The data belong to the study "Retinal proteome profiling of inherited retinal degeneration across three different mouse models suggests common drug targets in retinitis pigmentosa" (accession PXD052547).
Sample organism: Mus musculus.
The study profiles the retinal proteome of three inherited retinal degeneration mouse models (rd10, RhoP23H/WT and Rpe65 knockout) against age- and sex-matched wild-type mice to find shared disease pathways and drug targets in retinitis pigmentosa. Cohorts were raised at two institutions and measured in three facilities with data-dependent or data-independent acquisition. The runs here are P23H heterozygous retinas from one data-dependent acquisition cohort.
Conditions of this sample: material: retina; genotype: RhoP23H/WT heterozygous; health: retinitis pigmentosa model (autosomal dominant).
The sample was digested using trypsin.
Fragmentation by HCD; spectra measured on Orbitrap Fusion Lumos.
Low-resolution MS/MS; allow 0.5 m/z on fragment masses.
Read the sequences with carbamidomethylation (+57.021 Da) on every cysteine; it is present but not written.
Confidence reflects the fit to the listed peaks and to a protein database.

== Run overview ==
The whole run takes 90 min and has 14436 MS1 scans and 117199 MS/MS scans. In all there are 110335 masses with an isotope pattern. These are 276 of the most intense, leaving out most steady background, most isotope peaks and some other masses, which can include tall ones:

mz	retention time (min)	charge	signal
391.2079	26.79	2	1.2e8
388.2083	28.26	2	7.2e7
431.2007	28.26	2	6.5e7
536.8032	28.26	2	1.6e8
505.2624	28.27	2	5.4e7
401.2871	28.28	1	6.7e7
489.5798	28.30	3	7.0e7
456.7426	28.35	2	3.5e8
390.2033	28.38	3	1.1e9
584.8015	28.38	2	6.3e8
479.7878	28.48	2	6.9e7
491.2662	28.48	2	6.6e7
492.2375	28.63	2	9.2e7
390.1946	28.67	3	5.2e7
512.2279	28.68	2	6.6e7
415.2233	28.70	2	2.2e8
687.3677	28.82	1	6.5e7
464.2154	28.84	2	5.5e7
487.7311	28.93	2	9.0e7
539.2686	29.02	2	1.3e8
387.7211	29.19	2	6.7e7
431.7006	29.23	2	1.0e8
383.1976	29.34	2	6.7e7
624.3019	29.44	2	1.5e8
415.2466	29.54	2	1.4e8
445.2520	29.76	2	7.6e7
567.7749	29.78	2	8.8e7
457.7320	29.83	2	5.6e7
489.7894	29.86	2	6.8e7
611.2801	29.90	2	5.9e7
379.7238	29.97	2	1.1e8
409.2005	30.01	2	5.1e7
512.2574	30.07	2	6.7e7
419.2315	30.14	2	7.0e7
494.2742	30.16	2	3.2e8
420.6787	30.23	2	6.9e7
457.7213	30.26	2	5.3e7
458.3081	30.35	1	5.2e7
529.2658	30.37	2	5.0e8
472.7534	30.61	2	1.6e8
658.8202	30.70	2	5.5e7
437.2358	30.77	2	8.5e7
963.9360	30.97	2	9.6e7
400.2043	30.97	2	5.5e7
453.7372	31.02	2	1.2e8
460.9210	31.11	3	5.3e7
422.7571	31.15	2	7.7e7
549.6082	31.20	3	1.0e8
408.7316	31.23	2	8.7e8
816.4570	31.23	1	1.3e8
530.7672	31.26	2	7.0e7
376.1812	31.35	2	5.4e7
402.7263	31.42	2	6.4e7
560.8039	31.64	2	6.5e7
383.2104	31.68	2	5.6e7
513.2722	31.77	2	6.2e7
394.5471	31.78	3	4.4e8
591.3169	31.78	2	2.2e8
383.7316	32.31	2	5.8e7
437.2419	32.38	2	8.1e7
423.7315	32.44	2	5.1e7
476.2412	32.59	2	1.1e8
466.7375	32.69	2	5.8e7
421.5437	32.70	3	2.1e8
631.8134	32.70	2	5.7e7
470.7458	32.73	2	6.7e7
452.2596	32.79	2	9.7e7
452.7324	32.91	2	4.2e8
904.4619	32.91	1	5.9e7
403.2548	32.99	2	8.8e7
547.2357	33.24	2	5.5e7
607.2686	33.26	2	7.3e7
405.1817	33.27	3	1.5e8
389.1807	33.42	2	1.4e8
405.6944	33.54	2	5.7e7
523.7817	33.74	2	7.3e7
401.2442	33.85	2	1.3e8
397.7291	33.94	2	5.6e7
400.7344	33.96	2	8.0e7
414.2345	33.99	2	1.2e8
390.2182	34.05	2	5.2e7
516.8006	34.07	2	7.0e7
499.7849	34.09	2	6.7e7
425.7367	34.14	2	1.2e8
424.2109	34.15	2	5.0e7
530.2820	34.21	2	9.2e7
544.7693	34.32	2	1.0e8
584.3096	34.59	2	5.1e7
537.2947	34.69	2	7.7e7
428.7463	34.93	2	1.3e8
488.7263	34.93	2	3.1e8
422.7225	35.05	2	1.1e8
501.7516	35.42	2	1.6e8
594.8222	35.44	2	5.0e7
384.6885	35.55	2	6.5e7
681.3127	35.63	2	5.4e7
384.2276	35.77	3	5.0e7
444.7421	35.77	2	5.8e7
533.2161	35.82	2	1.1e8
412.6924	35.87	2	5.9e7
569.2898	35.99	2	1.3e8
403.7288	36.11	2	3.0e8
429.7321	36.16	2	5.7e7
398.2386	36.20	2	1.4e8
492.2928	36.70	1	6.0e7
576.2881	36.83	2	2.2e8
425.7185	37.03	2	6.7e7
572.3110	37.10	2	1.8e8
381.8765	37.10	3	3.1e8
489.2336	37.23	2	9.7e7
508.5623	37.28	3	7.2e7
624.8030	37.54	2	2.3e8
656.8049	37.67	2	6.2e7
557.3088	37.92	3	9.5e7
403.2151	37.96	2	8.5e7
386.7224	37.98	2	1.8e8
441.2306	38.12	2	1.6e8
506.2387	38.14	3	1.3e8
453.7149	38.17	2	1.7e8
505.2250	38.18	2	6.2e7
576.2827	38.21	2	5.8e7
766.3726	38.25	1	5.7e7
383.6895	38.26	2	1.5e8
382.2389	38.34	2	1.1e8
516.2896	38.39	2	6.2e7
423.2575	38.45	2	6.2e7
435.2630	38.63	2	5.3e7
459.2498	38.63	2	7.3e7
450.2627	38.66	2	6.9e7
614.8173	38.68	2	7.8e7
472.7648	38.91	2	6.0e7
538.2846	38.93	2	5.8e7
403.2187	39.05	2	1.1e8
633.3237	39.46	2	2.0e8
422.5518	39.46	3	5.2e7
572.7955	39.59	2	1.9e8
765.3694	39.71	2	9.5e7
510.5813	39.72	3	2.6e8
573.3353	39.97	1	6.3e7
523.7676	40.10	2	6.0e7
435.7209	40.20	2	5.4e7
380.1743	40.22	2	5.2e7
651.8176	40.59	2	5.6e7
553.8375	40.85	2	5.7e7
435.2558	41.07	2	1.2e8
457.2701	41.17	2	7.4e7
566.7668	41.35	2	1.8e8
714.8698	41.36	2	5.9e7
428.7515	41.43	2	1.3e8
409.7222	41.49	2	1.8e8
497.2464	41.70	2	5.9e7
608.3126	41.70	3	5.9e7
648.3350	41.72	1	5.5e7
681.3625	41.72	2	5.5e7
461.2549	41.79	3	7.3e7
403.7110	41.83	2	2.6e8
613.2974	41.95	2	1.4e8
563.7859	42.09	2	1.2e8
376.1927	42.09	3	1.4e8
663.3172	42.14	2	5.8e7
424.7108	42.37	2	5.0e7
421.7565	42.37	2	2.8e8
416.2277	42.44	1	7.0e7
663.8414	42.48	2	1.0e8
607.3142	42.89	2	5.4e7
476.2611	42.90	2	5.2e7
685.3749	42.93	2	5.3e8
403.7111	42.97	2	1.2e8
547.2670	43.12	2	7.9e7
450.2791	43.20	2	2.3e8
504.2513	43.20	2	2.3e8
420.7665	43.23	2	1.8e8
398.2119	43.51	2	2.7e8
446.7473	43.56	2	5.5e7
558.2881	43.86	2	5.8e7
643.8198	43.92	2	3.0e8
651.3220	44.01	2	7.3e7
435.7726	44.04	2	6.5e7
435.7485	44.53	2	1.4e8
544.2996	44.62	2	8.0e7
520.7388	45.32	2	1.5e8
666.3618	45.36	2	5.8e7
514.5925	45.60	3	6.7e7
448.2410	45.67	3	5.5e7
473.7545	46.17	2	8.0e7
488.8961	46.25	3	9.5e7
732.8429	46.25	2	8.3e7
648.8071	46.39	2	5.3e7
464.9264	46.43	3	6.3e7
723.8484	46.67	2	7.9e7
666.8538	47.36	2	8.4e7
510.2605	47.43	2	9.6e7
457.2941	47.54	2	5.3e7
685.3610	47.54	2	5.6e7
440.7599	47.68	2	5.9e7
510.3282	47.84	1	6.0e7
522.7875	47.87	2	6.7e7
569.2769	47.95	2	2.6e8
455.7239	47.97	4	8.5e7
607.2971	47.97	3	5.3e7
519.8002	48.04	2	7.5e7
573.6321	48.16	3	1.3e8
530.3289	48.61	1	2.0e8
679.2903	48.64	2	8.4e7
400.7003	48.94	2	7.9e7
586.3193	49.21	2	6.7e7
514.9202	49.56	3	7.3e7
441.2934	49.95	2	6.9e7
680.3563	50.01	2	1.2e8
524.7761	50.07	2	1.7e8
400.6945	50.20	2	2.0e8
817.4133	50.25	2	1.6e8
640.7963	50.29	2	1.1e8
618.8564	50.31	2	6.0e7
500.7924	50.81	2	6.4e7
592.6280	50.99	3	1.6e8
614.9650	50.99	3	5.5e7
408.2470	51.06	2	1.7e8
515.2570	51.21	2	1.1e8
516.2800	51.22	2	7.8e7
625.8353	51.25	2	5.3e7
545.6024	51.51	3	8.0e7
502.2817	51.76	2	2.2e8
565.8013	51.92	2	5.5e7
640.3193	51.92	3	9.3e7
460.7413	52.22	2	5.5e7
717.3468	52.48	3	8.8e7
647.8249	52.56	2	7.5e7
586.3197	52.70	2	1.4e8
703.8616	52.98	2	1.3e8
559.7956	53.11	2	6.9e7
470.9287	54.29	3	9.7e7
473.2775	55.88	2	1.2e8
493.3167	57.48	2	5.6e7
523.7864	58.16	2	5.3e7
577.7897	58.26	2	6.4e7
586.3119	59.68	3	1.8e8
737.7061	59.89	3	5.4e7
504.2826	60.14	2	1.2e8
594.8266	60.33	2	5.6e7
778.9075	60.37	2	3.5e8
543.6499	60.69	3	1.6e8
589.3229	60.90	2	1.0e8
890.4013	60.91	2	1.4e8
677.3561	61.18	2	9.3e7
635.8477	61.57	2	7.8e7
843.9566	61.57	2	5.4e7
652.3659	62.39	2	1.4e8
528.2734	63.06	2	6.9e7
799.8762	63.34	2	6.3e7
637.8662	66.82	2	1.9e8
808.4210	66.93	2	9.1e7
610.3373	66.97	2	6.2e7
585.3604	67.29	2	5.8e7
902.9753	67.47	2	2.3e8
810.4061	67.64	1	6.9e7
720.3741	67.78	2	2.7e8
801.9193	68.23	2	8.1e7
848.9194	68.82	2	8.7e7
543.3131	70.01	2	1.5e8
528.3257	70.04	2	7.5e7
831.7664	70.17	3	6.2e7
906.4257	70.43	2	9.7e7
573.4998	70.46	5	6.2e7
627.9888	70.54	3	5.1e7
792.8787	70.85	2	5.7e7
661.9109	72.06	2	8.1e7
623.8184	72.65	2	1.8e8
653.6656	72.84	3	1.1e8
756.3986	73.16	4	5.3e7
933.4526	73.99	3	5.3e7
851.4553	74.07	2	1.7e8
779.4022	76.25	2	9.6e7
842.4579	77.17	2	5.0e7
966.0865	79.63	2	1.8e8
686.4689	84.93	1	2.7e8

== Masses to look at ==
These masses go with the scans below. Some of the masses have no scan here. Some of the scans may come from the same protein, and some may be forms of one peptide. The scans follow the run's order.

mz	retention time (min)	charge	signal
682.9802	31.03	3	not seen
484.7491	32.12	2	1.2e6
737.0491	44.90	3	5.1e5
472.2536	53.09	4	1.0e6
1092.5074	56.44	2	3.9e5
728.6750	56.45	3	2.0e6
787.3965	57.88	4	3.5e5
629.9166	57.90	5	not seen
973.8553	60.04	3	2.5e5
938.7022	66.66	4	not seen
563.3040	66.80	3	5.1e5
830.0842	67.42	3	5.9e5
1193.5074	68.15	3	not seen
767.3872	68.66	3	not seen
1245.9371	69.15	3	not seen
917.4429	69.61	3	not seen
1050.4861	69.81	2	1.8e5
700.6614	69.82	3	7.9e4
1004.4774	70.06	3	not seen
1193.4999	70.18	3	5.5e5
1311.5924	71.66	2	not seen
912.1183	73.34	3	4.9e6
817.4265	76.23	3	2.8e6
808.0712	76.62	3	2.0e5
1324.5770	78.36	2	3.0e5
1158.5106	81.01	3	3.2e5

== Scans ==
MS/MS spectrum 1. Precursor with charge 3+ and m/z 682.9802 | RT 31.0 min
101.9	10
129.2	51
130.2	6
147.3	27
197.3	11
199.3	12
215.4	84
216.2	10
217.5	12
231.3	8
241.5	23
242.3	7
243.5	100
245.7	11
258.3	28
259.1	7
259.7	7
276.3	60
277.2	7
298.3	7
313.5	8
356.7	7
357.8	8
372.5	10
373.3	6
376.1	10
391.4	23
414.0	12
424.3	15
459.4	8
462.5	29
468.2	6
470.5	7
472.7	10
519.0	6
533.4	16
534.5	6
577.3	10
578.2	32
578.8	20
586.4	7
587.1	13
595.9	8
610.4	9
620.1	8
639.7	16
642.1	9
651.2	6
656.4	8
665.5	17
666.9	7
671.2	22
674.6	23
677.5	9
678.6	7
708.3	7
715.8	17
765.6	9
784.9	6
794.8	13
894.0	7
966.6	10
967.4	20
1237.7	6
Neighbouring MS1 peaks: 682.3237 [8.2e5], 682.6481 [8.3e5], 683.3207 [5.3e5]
Likeliest peptide: IEESGTEEARPEGQAADEK as its M+1 isotope
Certainty: more likely than not
Other candidates: IEESGTEEARPEGQ[Deamidated]AADEK [less likely]
Protein: SWI/SNF complex subunit SMARCC2 (Smarcc2, Q6PDG5), if the peptide is right
Fragment annotation for the first candidate:
| m/z | ion |
|---|---|
| 147.3 | y1 |
| 276.3 | y2 |
| 391.4 | y3 |
| 462.5 | y4 |
| 533.4 | y5 |
| 424.3 | y8²⁺ |
| 586.4 | y11²⁺ |
| 651.2 | y12²⁺ |
| 794.8 | y15²⁺ |
| 243.5 | b2 |
| 372.5 | b3 |
| 459.4 | b4 |
| 129.2 | y1-H2O |
| 258.3 | y2-H2O |
| 642.1 | y12-H2O²⁺ |
| 215.4 | a2 |
| 534.5 | y5 13C |

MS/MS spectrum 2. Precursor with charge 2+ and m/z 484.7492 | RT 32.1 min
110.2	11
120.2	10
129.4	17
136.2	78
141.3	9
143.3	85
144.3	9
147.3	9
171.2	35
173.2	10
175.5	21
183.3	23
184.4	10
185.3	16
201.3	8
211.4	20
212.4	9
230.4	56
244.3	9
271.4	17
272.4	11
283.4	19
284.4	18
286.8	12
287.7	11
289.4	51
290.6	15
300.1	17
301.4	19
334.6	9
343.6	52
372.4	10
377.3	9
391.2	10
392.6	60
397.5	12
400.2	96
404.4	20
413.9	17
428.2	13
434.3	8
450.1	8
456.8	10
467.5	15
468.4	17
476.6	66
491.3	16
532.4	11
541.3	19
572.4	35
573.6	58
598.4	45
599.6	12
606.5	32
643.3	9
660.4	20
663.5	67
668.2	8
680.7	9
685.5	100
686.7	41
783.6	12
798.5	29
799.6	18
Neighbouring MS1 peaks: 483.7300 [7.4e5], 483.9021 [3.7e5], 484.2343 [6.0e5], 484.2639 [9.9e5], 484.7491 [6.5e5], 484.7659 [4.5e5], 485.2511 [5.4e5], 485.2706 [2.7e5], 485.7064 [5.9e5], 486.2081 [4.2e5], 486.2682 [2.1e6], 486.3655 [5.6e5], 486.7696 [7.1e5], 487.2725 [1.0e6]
Likeliest peptide: GILSGHDNR
Certainty: almost certain
Other candidates: none
Protein: Guanine nucleotide-binding protein G(I)/G(S)/G(T) subunit beta-3 (Gnb3, Q61011)
Fragment annotation:
| m/z | ion |
|---|---|
| 289.4 | y2 |
| 404.4 | y3 |
| 541.3 | y4 |
| 598.4 | y5 |
| 685.5 | y6 |
| 343.6 | y6²⁺ |
| 798.5 | y7 |
| 171.2 | b2 |
| 143.3 | a2 |
| 271.4 | y4²⁺ or y2-H2O |
| 110.2 | immonium H |
| 599.6 | y5 13C |
| 686.7 | y6 13C |
| 799.6 | y7 13C |

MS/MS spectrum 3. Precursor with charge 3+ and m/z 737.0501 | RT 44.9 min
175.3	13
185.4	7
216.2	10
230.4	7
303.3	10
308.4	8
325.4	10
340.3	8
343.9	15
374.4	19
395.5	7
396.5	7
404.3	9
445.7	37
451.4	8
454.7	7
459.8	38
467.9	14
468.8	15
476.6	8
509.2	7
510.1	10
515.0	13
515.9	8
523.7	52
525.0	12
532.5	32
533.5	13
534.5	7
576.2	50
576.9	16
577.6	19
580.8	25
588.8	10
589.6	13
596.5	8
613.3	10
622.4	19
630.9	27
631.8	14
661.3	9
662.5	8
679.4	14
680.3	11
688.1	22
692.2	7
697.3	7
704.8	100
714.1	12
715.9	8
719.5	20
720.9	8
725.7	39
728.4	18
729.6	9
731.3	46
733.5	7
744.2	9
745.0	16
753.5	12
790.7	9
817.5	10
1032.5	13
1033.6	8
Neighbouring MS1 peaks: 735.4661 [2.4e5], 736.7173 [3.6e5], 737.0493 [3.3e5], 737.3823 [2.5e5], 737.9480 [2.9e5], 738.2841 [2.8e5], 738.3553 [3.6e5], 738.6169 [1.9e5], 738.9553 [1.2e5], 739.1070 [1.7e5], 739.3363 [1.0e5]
Likeliest peptide: QTIAHQQQQLTNLQMAAQR as its M+1 isotope
Certainty: highly likely
Other candidates: none
Protein: a variant or close relative of Poly(U)-binding-splicing factor PUF60 (Puf60, Q3UEB3)
Fragment annotation:
| m/z | ion |
|---|---|
| 175.3 | y1 |
| 303.3 | y2 |
| 374.4 | y3 |
| 445.7 | y4 |
| 576.2 | y5 |
| 704.8 | y6 |
| 817.5 | y7 |
| 1032.5 | y9 |
| 230.4 | b2 |
| 679.4 | b6 |
| 340.3 | b6²⁺ |
| 404.3 | b7²⁺ |
| 532.5 | b9²⁺ |
| 325.4 | b3-H2O |
| 396.5 | b4-H2O |
| 662.5 | b6-NH3 |
| 523.7 | b9-H2O²⁺ |
| 744.2 | b13-H2O²⁺ |
| 1033.6 | y9 13C |

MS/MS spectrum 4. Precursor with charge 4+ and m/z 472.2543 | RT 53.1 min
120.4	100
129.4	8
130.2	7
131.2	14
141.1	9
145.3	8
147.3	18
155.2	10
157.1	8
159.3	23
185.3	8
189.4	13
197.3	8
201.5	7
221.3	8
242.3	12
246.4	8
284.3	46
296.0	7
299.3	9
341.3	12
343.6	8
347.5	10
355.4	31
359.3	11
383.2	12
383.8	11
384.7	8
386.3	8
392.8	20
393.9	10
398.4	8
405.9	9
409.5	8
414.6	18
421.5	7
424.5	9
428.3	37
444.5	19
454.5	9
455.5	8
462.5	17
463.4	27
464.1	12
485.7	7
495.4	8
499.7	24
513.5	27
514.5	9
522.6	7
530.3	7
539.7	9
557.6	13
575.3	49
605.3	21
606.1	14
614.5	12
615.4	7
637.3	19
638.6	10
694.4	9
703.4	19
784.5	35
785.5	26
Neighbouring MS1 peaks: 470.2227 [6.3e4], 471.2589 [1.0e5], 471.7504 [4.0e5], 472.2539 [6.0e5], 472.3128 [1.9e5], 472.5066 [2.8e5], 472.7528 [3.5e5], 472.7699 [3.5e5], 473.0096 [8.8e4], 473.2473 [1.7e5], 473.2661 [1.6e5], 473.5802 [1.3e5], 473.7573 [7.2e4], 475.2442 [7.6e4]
Likeliest peptide: DIGEGNLSTAAAAALAAAAVK as its M+1 isotope
Certainty: about even
Other candidates: DIGEGN[Deamidated]LSTAAAAALAAAAVK [less likely]
Protein: SWI/SNF complex subunit SMARCC2 (Smarcc2, Q6PDG5), if the peptide is right
Fragment annotation for the first candidate:
| m/z | ion |
|---|---|
| 147.3 | y1 |
| 159.3 | y3²⁺ |
| 530.3 | y6 |
| 499.7 | y12²⁺ |

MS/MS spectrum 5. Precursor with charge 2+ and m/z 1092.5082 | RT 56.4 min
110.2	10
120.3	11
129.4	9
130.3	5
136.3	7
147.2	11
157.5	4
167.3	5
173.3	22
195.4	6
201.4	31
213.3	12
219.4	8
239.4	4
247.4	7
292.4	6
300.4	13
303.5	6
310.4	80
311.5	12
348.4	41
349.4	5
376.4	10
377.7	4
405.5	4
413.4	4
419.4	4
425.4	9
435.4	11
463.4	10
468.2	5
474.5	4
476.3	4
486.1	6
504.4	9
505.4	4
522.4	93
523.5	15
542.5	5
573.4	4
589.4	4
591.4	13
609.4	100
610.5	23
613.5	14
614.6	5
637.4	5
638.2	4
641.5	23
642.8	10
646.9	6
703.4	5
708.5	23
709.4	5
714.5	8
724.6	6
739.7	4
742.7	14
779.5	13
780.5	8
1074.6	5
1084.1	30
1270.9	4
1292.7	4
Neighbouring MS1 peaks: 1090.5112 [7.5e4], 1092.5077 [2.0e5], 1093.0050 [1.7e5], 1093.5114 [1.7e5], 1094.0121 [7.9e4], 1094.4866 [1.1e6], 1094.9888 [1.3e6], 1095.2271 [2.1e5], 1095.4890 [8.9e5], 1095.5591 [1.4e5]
Likeliest peptide: TVFVGHTGDCMSLAVSPDYK
Certainty: almost certain
Other candidates: none
Protein: Guanine nucleotide-binding protein G(I)/G(S)/G(T) subunit beta-3 (Gnb3, Q61011)
Fragment annotation:
| m/z | ion |
|---|---|
| 147.2 | y1 |
| 310.4 | y2 |
| 425.4 | y3 |
| 522.4 | y4 |
| 609.4 | y5 |
| 708.5 | y6 |
| 779.5 | y7 |
| 1270.9 | y11 |
| 201.4 | b2 |
| 348.4 | b3 |
| 641.5 | b6 |
| 742.7 | b7 |
| 1074.6 | b10 |
| 1292.7 | b12 |
| 646.9 | b12²⁺ |
| 292.4 | y2-H2O |
| 591.4 | y5-H2O |
| 724.6 | b7-H2O |
| 173.3 | a2 |
| 419.4 | a4 |
| 476.3 | a5 |
| 613.5 | a6 |
| 714.5 | a7 |
| 504.4 | b5 or y4-H2O |
| 110.2 | immonium H |
| 120.3 | immonium F |
| 136.3 | immonium Y |
| 523.5 | y4 13C |
| 610.5 | y5 13C |
| 709.4 | y6 13C |
| 780.5 | y7 13C |

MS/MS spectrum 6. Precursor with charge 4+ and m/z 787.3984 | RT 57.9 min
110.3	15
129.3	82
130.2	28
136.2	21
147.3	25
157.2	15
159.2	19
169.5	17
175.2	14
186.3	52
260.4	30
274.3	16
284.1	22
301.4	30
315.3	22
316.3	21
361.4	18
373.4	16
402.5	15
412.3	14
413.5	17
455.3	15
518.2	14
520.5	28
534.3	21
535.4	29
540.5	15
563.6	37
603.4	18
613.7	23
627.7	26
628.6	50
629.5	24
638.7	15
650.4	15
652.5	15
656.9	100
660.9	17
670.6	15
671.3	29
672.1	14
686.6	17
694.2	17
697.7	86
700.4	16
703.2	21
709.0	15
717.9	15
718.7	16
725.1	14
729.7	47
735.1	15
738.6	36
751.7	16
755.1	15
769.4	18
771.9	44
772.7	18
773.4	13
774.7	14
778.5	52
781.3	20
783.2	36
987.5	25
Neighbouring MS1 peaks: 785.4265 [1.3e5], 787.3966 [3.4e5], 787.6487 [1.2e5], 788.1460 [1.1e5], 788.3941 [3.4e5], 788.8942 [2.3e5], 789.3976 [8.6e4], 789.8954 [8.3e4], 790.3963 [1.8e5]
Likeliest peptide: GKDEAMAIGGHWSPSLDGPNPEKDPSVLIK as its M+1 isotope
Certainty: highly likely
Other candidates: none
Protein: Cell division cycle and apoptosis regulator protein 1 (Ccar1, Q8CH18)
Fragment annotation:
| m/z | ion |
|---|---|
| 147.3 | y1 |
| 260.4 | y2 |
| 373.4 | y3 |
| 563.6 | y10²⁺ |
| 697.7 | y13²⁺ |
| 186.3 | b2 |
| 301.4 | b3 |
| 627.7 | b12²⁺ |
| 129.3 | y1-H2O |
| 412.3 | b4-H2O |
| 110.3 | immonium H |
| 159.2 | immonium W |

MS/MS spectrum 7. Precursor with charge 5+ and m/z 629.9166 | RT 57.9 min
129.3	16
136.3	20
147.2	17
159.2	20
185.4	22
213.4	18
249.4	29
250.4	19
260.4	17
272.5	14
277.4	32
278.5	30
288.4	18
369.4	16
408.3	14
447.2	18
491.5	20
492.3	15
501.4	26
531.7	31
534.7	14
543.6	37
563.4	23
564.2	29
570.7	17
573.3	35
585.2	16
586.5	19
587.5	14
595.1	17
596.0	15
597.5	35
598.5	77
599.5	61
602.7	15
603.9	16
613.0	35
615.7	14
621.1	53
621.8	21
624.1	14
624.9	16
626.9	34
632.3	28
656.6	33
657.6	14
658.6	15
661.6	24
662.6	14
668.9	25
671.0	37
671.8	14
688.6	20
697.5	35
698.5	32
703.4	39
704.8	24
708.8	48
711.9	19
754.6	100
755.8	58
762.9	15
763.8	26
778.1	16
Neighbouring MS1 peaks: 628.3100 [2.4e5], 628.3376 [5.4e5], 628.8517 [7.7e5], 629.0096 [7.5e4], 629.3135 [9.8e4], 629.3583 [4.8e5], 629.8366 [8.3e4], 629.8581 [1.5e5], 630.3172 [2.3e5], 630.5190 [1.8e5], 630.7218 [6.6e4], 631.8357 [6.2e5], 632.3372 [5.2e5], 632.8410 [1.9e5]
Likeliest peptide: GKDEAMAIGGHWSPSLDGPNPEKDPSVLIK
Certainty: almost certain
Other candidates: none
Protein: Cell division cycle and apoptosis regulator protein 1 (Ccar1, Q8CH18)
Fragment annotation:
| m/z | ion |
|---|---|
| 147.2 | y1 |
| 260.4 | y2 |
| 656.6 | y6 |
| 697.5 | y13²⁺ |
| 501.4 | b5 |
| 632.3 | b6 |
| 703.4 | b7 |
| 671.0 | b13²⁺ |
| 762.9 | b15²⁺ |
| 159.2 | immonium W |
| 657.6 | y6 13C |

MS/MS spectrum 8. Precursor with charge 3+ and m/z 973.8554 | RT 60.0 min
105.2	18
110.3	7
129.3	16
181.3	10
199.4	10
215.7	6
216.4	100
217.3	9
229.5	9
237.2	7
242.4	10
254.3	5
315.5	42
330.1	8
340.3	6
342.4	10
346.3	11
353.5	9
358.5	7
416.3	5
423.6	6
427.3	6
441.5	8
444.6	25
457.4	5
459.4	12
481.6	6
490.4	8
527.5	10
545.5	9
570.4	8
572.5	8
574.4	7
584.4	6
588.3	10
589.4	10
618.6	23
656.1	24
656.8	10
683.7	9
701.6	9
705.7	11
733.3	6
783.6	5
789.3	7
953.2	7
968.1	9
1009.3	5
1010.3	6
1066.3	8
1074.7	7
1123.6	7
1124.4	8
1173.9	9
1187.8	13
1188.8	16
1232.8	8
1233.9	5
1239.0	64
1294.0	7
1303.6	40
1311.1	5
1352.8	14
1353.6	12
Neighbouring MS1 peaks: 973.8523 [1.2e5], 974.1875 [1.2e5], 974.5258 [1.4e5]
Likeliest peptide: unknown

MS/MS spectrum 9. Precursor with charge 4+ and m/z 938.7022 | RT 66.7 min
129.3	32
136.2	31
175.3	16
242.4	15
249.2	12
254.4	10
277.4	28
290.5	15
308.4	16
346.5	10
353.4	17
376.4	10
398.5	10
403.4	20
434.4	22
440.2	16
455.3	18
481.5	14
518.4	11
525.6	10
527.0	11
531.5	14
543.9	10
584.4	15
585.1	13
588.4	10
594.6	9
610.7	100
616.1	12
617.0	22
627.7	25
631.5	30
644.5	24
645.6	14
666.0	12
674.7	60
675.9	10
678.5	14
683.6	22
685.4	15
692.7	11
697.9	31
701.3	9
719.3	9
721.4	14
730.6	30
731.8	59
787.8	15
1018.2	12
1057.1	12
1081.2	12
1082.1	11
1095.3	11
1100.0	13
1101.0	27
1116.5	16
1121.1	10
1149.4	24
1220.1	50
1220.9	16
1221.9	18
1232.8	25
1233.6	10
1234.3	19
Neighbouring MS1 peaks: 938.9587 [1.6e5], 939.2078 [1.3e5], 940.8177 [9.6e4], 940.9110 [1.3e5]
Likeliest peptide: GSYM[Oxidation]EVEDNRS[Phospho]QVETEDLILKPGVVHVIDIDR
Certainty: more likely than not
Other candidates: GSYM[Oxidation]EVEDNRSQVET[Phospho]EDLILKPGVVHVIDIDR [less likely]
Protein: Aquaporin-4 (Aqp4, P55088)
Fragment annotation for the first candidate:
| m/z | ion |
|---|---|
| 175.3 | y1 |
| 290.5 | y2 |
| 403.4 | y3 |
| 518.4 | y4 |
| 631.5 | y5 |
| 730.6 | y6 |
| 434.4 | y7²⁺ |
| 1220.1 | y11 |
| 610.7 | y11²⁺ |
| 674.7 | y12²⁺ |
| 678.5 | y18³⁺ |
| 1232.8 | y31³⁺ |
| 308.4 | b3 |
| 455.3 | b4 |
| 584.4 | b5 |
| 683.6 | b6 |
| 697.9 | b12-H3PO4²⁺ |
| 1081.2 | y19²⁺ or b18-H2O²⁺ |
| 136.2 | immonium Y |
| 1220.9 | y11 13C |

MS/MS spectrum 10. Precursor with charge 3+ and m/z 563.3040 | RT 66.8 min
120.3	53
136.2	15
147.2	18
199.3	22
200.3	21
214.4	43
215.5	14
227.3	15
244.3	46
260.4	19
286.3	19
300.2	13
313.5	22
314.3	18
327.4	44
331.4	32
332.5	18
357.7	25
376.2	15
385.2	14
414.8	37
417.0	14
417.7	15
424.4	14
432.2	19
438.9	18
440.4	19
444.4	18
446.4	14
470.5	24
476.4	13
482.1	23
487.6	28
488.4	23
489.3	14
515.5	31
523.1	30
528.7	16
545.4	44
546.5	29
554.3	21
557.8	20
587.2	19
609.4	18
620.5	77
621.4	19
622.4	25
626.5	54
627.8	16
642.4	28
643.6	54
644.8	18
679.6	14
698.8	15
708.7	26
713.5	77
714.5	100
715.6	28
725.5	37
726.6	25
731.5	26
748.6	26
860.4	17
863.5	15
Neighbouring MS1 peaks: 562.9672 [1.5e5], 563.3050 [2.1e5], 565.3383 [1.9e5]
Likeliest peptide: RQELDAFLAQ[Deamidated]ALSPK
Certainty: less likely
Other candidates: RQELDAFLAQALSPK as its M+1 isotope [less likely]
Protein: Constitutive coactivator of PPAR-gamma-like protein 1 (FAM120A, Q6A0A9), if the peptide is right
Fragment annotation for the first candidate:
| m/z | ion |
|---|---|
| 147.2 | y1 |
| 244.3 | y2 |
| 331.4 | y3 |
| 444.4 | y4 |
| 515.5 | y5 |
| 414.8 | y8²⁺ |
| 642.4 | b5 |
| 713.5 | b6 |
| 487.6 | b8²⁺ |
| 523.1 | b9²⁺ |
| 679.6 | b12²⁺ |
| 227.3 | y2-NH3 |
| 557.8 | precursor-H2O³⁺ |
| 120.3 | immonium F |

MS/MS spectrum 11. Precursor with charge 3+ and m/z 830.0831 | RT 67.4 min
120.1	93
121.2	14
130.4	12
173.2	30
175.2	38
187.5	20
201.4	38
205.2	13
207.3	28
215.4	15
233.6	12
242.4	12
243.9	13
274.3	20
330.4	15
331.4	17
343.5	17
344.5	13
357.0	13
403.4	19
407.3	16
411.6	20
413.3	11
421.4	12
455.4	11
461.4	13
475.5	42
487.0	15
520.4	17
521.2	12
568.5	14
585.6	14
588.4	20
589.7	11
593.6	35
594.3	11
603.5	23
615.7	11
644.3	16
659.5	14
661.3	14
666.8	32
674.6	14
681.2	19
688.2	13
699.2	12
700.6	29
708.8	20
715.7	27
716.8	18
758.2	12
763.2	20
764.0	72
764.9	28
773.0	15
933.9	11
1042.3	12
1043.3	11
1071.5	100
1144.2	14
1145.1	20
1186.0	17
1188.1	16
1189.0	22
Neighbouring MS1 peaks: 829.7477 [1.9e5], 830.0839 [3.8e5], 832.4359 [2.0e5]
Likeliest peptide: LSFGDTLQVQNVHGAFNALGGADR as its M+1 isotope
Certainty: more likely than not
Other candidates: LSFGDTLQVQN[Deamidated]VHGAFNALGGADR [less likely]
Protein: Endoplasmic reticulum-Golgi intermediate compartment protein 1 (Ergic1, Q9DC16), if the peptide is right
Fragment annotation for the first candidate:
| m/z | ion |
|---|---|
| 175.2 | y1 |
| 475.5 | y5 |
| 588.4 | y6 |
| 659.5 | y7 |
| 593.6 | y12²⁺ |
| 764.0 | y15²⁺ |
| 1042.3 | y20²⁺ |
| 1144.2 | y22²⁺ |
| 1188.1 | y23²⁺ |
| 201.4 | b2 |
| 520.4 | b5 |
| 603.5 | b6-H2O |
| 173.2 | a2 |
| 330.4 | y7²⁺ or b3-H2O |
| 120.1 | immonium F |

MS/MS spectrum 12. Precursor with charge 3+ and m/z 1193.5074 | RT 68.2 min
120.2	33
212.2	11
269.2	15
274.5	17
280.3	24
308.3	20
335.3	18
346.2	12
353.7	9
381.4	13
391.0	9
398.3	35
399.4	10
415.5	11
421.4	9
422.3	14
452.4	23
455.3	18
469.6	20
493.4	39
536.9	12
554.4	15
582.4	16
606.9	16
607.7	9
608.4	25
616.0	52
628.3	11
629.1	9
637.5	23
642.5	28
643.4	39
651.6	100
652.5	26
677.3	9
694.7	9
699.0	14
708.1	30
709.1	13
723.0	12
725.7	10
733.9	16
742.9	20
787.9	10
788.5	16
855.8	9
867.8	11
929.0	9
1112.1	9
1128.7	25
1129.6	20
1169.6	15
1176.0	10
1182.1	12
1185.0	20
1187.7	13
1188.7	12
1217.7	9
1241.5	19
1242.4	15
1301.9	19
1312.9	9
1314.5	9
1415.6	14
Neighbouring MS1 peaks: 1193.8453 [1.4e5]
Likeliest peptide: QTFTGHESDINAICFFPNGEAICTGSDDASCR as its M+1 isotope
Certainty: about even
Other candidates: QTFTGHESDINAICFFPN[Deamidated]GEAICTGSDDASCR [less likely]; QTFTGHESDIN[Deamidated]AICFFPNGEAICTGSDDASCR [less likely]
Protein: Guanine nucleotide-binding protein G(I)/G(S)/G(T) subunit beta-3 (Gnb3, Q61011)
Fragment annotation for the first candidate:
| m/z | ion |
|---|---|
| 335.3 | y2 |
| 422.3 | y3 |
| 493.4 | y4 |
| 608.4 | y5 |
| 1128.7 | y10 |
| 1241.5 | y11 |
| 1312.9 | y12 |
| 855.8 | y16²⁺ |
| 929.0 | y17²⁺ |
| 616.0 | b11²⁺ |
| 1301.9 | b12 |
| 651.6 | b12²⁺ |
| 708.1 | b13²⁺ |
| 120.2 | immonium F |
| 1129.6 | y10 13C |
| 1242.4 | y11 13C |

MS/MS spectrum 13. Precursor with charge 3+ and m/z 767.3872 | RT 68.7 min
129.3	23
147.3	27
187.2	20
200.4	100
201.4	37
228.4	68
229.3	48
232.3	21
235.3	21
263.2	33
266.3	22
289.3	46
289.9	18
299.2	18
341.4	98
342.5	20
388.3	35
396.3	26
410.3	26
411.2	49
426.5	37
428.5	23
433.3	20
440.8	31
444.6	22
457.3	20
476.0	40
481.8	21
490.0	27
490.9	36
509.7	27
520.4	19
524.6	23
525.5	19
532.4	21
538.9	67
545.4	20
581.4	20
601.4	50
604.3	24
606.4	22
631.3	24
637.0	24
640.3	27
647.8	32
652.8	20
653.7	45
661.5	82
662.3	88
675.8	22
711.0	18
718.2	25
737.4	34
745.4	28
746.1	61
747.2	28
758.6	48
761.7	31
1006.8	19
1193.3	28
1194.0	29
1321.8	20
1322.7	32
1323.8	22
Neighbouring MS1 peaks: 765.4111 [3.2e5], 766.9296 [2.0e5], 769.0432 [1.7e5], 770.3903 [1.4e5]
Likeliest peptide: KHPN[Deamidated]EICVPMSVEFEELLK
Certainty: more likely than not
Other candidates: none
Protein: Splicing factor 3A subunit 3 (Sf3a3, Q9D554), if the peptide is right
Fragment annotation:
| m/z | ion |
|---|---|
| 147.3 | y1 |
| 187.2 | y3²⁺ |
| 631.3 | y5 |
| 1006.8 | y8 |
| 1321.8 | y11 |
| 661.5 | y11²⁺ |
| 711.0 | y12²⁺ |
| 266.3 | b2 |
| 440.8 | b7²⁺ |
| 538.9 | b9²⁺ |
| 647.8 | b11²⁺ |
| 761.7 | precursor-H2O³⁺ |

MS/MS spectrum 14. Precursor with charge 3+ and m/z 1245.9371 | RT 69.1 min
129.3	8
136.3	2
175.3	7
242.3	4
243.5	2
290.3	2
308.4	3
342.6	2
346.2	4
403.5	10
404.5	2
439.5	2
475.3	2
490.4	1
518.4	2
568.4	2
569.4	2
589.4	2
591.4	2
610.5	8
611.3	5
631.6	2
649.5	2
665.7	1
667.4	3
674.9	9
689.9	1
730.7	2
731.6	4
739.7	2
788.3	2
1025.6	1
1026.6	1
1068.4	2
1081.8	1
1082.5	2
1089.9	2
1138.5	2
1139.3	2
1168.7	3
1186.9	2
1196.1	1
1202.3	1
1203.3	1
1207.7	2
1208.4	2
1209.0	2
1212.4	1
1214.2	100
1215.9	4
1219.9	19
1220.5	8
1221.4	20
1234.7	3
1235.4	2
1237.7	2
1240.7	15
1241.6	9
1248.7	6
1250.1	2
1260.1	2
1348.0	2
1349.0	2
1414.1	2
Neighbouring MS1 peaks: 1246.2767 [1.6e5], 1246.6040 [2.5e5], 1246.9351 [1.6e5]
Likeliest peptide: GSYMEVEDNRS[Phospho]QVETEDLILKPGVVHVIDIDR
Certainty: more likely than not
Other candidates: none
Protein: Aquaporin-4 (Aqp4, P55088), if the peptide is right
Fragment annotation:
| m/z | ion |
|---|---|
| 175.3 | y1 |
| 403.5 | y3 |
| 518.4 | y4 |
| 631.6 | y5 |
| 1219.9 | y11 |
| 610.5 | y11²⁺ |
| 1348.0 | y12 |
| 308.4 | b3 |
| 568.4 | b5 |
| 667.4 | b6 |
| 1221.4 | y31-H2O³⁺ |
| 674.9 | b11²⁺ or y12²⁺ |
| 136.3 | immonium Y |
| 404.5 | y3 13C |
| 1349.0 | y12 13C |

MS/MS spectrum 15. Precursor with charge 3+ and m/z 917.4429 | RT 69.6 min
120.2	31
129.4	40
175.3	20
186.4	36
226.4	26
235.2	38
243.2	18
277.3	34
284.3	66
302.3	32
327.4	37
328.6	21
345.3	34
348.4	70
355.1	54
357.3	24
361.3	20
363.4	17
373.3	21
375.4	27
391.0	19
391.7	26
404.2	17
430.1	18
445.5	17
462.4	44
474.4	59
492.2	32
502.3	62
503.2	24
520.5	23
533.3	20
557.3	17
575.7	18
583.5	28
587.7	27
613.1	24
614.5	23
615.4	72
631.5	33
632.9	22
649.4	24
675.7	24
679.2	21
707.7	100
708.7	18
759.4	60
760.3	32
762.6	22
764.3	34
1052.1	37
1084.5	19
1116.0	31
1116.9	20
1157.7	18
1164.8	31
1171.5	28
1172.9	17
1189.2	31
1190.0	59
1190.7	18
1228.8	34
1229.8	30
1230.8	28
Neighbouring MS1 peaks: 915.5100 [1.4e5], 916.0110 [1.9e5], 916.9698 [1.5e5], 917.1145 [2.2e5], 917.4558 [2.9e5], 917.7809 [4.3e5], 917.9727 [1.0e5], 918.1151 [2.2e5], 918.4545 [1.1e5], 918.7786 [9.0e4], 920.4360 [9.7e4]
Likeliest peptide: EGDAFELTCEAIGKPQ[Deamidated]PVM[Oxidation]VTWVR
Certainty: highly likely
Other candidates: none
Protein: Cell adhesion molecule 1 (Cadm1, Q8R5M8)
Fragment annotation:
| m/z | ion |
|---|---|
| 175.3 | y1 |
| 404.2 | y6²⁺ |
| 615.4 | y10²⁺ |
| 707.7 | y12²⁺ |
| 764.3 | y13²⁺ |
| 1116.0 | y19²⁺ |
| 1190.0 | y20²⁺ |
| 302.3 | b3 |
| 373.3 | b4 |
| 649.4 | b6 |
| 355.1 | b4-H2O |
| 502.3 | y8²⁺ or b5-H2O |
| 120.2 | immonium F |

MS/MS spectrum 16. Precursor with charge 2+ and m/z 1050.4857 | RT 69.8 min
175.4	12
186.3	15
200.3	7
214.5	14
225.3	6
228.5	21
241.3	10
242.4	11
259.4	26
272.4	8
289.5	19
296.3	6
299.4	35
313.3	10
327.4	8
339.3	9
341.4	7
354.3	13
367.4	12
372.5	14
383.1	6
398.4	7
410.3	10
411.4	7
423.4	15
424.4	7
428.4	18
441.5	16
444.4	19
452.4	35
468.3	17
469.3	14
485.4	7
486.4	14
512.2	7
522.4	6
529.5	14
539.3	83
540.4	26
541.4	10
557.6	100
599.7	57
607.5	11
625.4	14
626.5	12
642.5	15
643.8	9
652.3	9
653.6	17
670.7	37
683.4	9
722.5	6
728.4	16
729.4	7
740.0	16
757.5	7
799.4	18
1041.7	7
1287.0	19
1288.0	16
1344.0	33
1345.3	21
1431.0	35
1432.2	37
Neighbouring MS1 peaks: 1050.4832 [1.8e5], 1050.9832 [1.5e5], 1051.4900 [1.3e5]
Likeliest peptide: EELNAISGPNEFAEFYNR
Certainty: almost certain
Other candidates: none
Protein: Splicing factor 3A subunit 3 (Sf3a3, Q9D554)
Fragment annotation:
| m/z | ion |
|---|---|
| 175.4 | y1 |
| 289.5 | y2 |
| 452.4 | y3 |
| 599.7 | y4 |
| 728.4 | y5 |
| 1287.0 | y10 |
| 1344.0 | y11 |
| 1431.0 | y12 |
| 259.4 | b2 |
| 372.5 | b3 |
| 486.4 | b4 |
| 557.6 | b5 |
| 670.7 | b6 |
| 757.5 | b7 |
| 272.4 | y2-NH3 |
| 241.3 | b2-H2O |
| 354.3 | b3-H2O |
| 468.3 | b4-H2O |
| 539.3 | b5-H2O |
| 653.6 | b6-NH3 |
| 529.5 | a5 |
| 642.5 | a6 |
| 1041.7 | precursor-H2O²⁺ |
| 729.4 | y5 13C |
| 1288.0 | y10 13C |

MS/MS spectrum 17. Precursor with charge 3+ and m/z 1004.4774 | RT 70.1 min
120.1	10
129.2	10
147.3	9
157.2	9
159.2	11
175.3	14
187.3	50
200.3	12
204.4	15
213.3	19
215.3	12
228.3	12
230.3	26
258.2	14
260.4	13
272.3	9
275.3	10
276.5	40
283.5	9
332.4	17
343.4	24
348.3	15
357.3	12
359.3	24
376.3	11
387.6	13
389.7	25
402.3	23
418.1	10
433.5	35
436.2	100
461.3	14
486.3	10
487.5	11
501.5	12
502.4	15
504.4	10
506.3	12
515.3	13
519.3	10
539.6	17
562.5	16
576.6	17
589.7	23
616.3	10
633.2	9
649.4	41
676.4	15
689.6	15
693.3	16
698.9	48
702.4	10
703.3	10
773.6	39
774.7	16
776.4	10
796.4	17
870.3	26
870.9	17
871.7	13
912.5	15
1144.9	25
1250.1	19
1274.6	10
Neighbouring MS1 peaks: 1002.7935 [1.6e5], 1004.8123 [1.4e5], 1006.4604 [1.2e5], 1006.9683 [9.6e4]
Likeliest peptide: EEMQ[Deamidated]DAHVILNDITQECNPPSSLITR
Certainty: less likely
Other candidates: EEMQDAHVILN[Deamidated]DITQECNPPSSLITR [less likely]; EEMQDAHVILNDITQECNPPSSLITR as its M+1 isotope [less likely]
Protein: Integrin-linked kinase-associated serine/threonine phosphatase 2C (Ilkap, Q8R0F6), if the peptide is right
Fragment annotation for the first candidate:
| m/z | ion |
|---|---|
| 175.3 | y1 |
| 276.5 | y2 |
| 389.7 | y3 |
| 589.7 | y5 |
| 773.6 | y7 |
| 387.6 | y7²⁺ |
| 870.9 | y8 |
| 436.2 | y8²⁺ |
| 1144.9 | y10 |
| 698.9 | b12²⁺ |
| 870.3 | b15²⁺ |
| 501.5 | b4-H2O |
| 502.4 | b4-NH3 or y4 |
| 774.7 | y7 13C |

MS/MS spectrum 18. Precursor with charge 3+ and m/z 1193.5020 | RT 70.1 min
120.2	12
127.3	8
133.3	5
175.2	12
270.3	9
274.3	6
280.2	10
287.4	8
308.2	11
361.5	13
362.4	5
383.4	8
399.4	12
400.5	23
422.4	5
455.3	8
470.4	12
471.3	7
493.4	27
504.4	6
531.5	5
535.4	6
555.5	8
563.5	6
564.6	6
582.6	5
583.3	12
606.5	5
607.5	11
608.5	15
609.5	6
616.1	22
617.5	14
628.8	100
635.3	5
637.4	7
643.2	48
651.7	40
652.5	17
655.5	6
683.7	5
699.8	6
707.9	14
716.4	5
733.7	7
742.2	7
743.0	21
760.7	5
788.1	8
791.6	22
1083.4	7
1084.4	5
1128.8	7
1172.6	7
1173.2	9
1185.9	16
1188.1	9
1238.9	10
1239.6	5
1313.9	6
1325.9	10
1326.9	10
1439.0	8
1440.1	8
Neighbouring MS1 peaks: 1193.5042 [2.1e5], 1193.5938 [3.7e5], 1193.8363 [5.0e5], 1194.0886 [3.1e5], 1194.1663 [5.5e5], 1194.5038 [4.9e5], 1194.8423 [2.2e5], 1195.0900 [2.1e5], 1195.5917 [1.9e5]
Likeliest peptide: QTFTGHESDINAICFFPN[Deamidated]GEAICTGSDDASCR
Certainty: less likely
Other candidates: QTFTGHESDIN[Deamidated]AICFFPNGEAICTGSDDASCR [less likely]
Protein: Guanine nucleotide-binding protein G(I)/G(S)/G(T) subunit beta-3 (Gnb3, Q61011), if the peptide is right
Fragment annotation for the first candidate:
| m/z | ion |
|---|---|
| 175.2 | y1 |
| 422.4 | y3 |
| 493.4 | y4 |
| 608.5 | y5 |
| 1083.4 | y19²⁺ |
| 535.4 | b5 |
| 616.1 | b11²⁺ |
| 651.7 | b12²⁺ |
| 707.9 | b13²⁺ |
| 788.1 | b14²⁺ |
| 655.5 | b6-NH3 |
| 120.2 | immonium F |
| 609.5 | y5 13C |

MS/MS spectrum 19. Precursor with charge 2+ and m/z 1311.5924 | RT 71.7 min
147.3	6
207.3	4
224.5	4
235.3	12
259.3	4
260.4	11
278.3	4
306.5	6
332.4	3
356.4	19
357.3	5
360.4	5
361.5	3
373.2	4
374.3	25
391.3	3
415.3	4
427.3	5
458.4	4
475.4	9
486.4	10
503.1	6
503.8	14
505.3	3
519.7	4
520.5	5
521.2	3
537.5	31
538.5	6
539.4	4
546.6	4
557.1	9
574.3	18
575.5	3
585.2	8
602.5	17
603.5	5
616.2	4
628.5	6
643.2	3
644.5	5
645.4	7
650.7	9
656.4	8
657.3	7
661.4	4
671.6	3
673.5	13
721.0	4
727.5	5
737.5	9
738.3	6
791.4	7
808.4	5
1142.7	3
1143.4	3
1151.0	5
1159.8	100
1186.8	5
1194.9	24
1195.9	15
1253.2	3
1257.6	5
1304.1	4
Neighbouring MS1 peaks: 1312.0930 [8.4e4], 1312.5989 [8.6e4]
Likeliest peptide: AYAPSGNFVACGGLDNMCSIYNLK
Certainty: almost certain
Other candidates: none
Protein: Guanine nucleotide-binding protein G(I)/G(S)/G(T) subunit beta-3 (Gnb3, Q61011)
Fragment annotation:
| m/z | ion |
|---|---|
| 147.3 | y1 |
| 260.4 | y2 |
| 374.3 | y3 |
| 537.5 | y4 |
| 650.7 | y5 |
| 737.5 | y6 |
| 1142.7 | y9 |
| 1257.6 | y10 |
| 1194.9 | y22²⁺ |
| 235.3 | b2 |
| 306.5 | b3 |
| 661.4 | b7 |
| 808.4 | b8 |
| 356.4 | y3-H2O |
| 520.5 | y4-NH3 |
| 644.5 | b7-NH3 |
| 207.3 | a2 |
| 278.3 | a3 |
| 538.5 | y4 13C |
| 738.3 | y6 13C |

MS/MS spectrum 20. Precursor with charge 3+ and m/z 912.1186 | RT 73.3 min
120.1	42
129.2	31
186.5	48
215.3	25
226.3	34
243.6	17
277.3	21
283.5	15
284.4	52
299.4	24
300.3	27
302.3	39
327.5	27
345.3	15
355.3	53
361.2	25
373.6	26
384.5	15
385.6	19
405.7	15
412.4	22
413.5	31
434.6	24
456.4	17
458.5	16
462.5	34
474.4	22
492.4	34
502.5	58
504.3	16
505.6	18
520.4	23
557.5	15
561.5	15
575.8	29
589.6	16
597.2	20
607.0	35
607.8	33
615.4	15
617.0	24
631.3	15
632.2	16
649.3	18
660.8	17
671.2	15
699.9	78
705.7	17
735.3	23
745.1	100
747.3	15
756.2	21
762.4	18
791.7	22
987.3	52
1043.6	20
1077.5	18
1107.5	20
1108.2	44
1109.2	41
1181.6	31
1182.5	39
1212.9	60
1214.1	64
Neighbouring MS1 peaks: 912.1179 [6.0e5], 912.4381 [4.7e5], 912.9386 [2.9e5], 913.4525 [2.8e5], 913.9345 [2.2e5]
Likeliest peptide: EGDAFELTCEAIGKPQPVMVTWVR as its M+1 isotope
Certainty: more likely than not
Other candidates: EGDAFELTCEAIGKPQ[Deamidated]PVMVTWVR [less likely]
Protein: Cell adhesion molecule 1 (Cadm1, Q8R5M8)
Fragment annotation for the first candidate:
| m/z | ion |
|---|---|
| 561.5 | y4 |
| 1212.9 | y10 |
| 607.0 | y10²⁺ |
| 671.2 | y11²⁺ |
| 699.9 | y12²⁺ |
| 756.2 | y13²⁺ |
| 1107.5 | y19²⁺ |
| 302.3 | b3 |
| 520.4 | b5 |
| 649.3 | b6 |
| 762.4 | b7 |
| 355.3 | b4-H2O |
| 345.3 | a4 |
| 791.7 | y6 or y14²⁺ |
| 120.1 | immonium F |

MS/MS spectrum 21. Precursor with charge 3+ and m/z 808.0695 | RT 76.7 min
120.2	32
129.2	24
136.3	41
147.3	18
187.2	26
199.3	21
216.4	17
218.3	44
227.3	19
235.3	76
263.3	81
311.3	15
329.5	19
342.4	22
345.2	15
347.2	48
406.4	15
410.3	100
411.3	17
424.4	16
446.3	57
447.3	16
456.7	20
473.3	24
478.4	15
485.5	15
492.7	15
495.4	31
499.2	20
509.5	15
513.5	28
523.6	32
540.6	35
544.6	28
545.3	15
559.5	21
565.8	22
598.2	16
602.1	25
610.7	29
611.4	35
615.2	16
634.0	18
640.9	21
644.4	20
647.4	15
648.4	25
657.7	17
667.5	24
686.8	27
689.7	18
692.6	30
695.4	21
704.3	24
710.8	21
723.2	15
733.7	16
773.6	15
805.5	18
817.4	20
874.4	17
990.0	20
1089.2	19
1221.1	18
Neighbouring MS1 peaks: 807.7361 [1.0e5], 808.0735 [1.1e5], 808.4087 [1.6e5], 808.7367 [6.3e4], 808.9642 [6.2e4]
Likeliest peptide: VYFIYEGYQGLVDGGSNIVEAK as its M+1 isotope
Certainty: highly likely
Other candidates: none
Protein: ATP-dependent 6-phosphofructokinase, platelet type (Pfkp, Q9WUA3)
Fragment annotation:
| m/z | ion |
|---|---|
| 147.3 | y1 |
| 218.3 | y2 |
| 347.2 | y3 |
| 446.3 | y4 |
| 559.5 | y5 |
| 817.4 | y8 |
| 874.4 | y9 |
| 545.3 | y11²⁺ |
| 263.3 | b2 |
| 410.3 | b3 |
| 523.6 | b4 |
| 667.5 | b11²⁺ |
| 129.2 | y1-H2O |
| 235.3 | a2 |
| 495.4 | y10²⁺ or a4 |
| 120.2 | immonium F |
| 136.3 | immonium Y |
| 411.3 | b3 13C |
| 447.3 | y4 13C |

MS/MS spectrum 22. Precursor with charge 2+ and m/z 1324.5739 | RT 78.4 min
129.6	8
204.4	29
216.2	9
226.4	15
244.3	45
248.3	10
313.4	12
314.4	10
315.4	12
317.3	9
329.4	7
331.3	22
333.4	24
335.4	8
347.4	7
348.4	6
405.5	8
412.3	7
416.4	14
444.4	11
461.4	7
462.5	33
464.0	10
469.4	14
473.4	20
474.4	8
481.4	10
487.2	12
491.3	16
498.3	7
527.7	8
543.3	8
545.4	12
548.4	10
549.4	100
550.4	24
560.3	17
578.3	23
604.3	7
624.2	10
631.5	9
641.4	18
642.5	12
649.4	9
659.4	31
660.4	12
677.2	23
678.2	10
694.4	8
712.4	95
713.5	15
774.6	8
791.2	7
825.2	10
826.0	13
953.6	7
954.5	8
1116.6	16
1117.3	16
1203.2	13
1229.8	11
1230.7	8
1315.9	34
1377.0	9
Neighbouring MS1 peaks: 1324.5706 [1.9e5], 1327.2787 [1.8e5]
Likeliest peptide: NESCSVNYTTDFIYQLYSEEGK as its M+1 isotope
Certainty: more likely than not
Other candidates: NESCSVNYTTDFIYQ[Deamidated]LYSEEGK [less likely]
Protein: ATP-dependent 6-phosphofructokinase, platelet type (Pfkp, Q9WUA3)
Fragment annotation for the first candidate:
| m/z | ion |
|---|---|
| 204.4 | y2 |
| 333.4 | y3 |
| 462.5 | y4 |
| 549.4 | y5 |
| 712.4 | y6 |
| 953.6 | y8 |
| 1116.6 | y9 |
| 1229.8 | y10 |
| 1377.0 | y11 |
| 244.3 | b2 |
| 331.3 | b3 |
| 491.3 | b4 |
| 578.3 | b5 |
| 677.2 | b6 |
| 791.2 | b7 |
| 954.5 | b8 |
| 444.4 | y4-H2O |
| 694.4 | y6-H2O |
| 226.4 | b2-H2O |
| 313.4 | b3-H2O |
| 473.4 | b4-H2O |
| 560.3 | b5-H2O |
| 659.4 | b6-H2O |
| 774.6 | b7-NH3 |
| 216.2 | a2 |
| 649.4 | a6 |
| 678.2 | b6 13C |
| 713.5 | y6 13C |
| 1230.7 | y10 13C |

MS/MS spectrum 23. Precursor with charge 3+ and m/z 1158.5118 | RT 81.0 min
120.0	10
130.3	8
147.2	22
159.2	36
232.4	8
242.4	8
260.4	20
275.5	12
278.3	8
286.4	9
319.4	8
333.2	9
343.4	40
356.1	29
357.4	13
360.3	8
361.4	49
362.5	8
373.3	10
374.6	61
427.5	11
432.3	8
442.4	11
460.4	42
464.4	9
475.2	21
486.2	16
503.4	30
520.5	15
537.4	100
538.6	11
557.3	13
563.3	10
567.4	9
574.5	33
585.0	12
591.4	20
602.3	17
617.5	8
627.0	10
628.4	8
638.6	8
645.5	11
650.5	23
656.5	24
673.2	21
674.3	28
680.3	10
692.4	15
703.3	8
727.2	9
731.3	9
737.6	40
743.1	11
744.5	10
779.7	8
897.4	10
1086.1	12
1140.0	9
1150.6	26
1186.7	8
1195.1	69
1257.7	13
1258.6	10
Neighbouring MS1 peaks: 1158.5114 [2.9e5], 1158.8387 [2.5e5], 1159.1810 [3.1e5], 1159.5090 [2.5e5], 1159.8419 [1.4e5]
Compared with scan 19, this peptide measures about 851.34 Da heavier. Recurring here: that scan's y1, y2, y3, y4, y5, y6 and y10.
Likeliest peptide: SSWVMTCAYAPSGNFVACGGLDNMCSIYNLK
Certainty: highly likely
Other candidates: none
Protein: Guanine nucleotide-binding protein G(I)/G(S)/G(T) subunit beta-3 (Gnb3, Q61011)
Fragment annotation:
| m/z | ion |
|---|---|
| 147.2 | y1 |
| 260.4 | y2 |
| 374.6 | y3 |
| 537.4 | y4 |
| 650.5 | y5 |
| 737.6 | y6 |
| 1257.7 | y10 |
| 743.1 | y13²⁺ |
| 361.4 | b3 |
| 460.4 | b4 |
| 591.4 | b5 |
| 692.4 | b6 |
| 242.4 | y2-H2O |
| 520.5 | y4-NH3 |
| 442.4 | b4-H2O |
| 674.3 | b6-H2O |
| 333.2 | a3 |
| 432.3 | a4 |
| 563.3 | a5 |
| 159.2 | immonium W |
| 362.5 | b3 13C |
| 538.6 | y4 13C |
| 1258.6 | y10 13C |

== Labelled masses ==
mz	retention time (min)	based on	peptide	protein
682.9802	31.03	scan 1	IEESGTEEARPEGQAADEK as its M+1 isotope (uncertain)	Smarcc2, if the peptide is right
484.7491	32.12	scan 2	GILSGHDNR	Gnb3
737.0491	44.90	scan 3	QTIAHQQQQLTNLQMAAQR as its M+1 isotope	a variant or close relative of Puf60
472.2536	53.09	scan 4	DIGEGNLSTAAAAALAAAAVK as its M+1 isotope (only a guess)	Smarcc2, if the peptide is right
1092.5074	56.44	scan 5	TVFVGHTGDCMSLAVSPDYK	Gnb3
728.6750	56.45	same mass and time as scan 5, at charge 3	TVFVGHTGDCMSLAVSPDYK	Gnb3
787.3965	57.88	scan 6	GKDEAMAIGGHWSPSLDGPNPEKDPSVLIK as its M+1 isotope	Ccar1
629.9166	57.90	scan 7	GKDEAMAIGGHWSPSLDGPNPEKDPSVLIK	Ccar1
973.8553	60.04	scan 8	no label	-
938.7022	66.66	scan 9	GSYM[Oxidation]EVEDNRS[Phospho]QVETEDLILKPGVVHVIDIDR (site uncertain)	Aqp4
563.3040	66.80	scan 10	RQELDAFLAQ[Deamidated]ALSPK (only a guess)	FAM120A, if the peptide is right
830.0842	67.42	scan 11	LSFGDTLQVQNVHGAFNALGGADR as its M+1 isotope (uncertain)	Ergic1, if the peptide is right
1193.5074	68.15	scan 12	QTFTGHESDINAICFFPNGEAICTGSDDASCR as its M+1 isotope (modification uncertain)	Gnb3
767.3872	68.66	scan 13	KHPN[Deamidated]EICVPMSVEFEELLK (uncertain)	Sf3a3, if the peptide is right
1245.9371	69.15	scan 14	GSYMEVEDNRS[Phospho]QVETEDLILKPGVVHVIDIDR (uncertain)	Aqp4, if the peptide is right
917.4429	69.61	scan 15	EGDAFELTCEAIGKPQ[Deamidated]PVM[Oxidation]VTWVR	Cadm1
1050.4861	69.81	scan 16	EELNAISGPNEFAEFYNR	Sf3a3
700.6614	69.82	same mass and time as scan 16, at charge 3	EELNAISGPNEFAEFYNR	Sf3a3
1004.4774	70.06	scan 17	EEMQ[Deamidated]DAHVILNDITQECNPPSSLITR (only a guess)	Ilkap, if the peptide is right
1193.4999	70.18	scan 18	QTFTGHESDINAICFFPN[Deamidated]GEAICTGSDDASCR (only a guess)	Gnb3, if the peptide is right
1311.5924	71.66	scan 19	AYAPSGNFVACGGLDNMCSIYNLK	Gnb3
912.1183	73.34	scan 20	EGDAFELTCEAIGKPQPVMVTWVR as its M+1 isotope (uncertain)	Cadm1
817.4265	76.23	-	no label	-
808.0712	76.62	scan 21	VYFIYEGYQGLVDGGSNIVEAK as its M+1 isotope	Pfkp
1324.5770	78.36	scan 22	NESCSVNYTTDFIYQLYSEEGK as its M+1 isotope (uncertain)	Pfkp
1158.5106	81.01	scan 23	SSWVMTCAYAPSGNFVACGGLDNMCSIYNLK	Gnb3

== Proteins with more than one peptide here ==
- Scans 2, 5, 12, 19 and 23: 5 peptides of Guanine nucleotide-binding protein G(I)/G(S)/G(T) subunit beta-3 (Gnb3, Q61011). These scans cover residues 97-127, 178-197, 220-251 and 306-314 of its 340 residues. Scan 18 may belong here too.
- Scans 21 and 22: 2 peptides of ATP-dependent 6-phosphofructokinase, platelet type (Pfkp, Q9WUA3). These scans cover residues 56-77 and 637-658 of its 784 residues.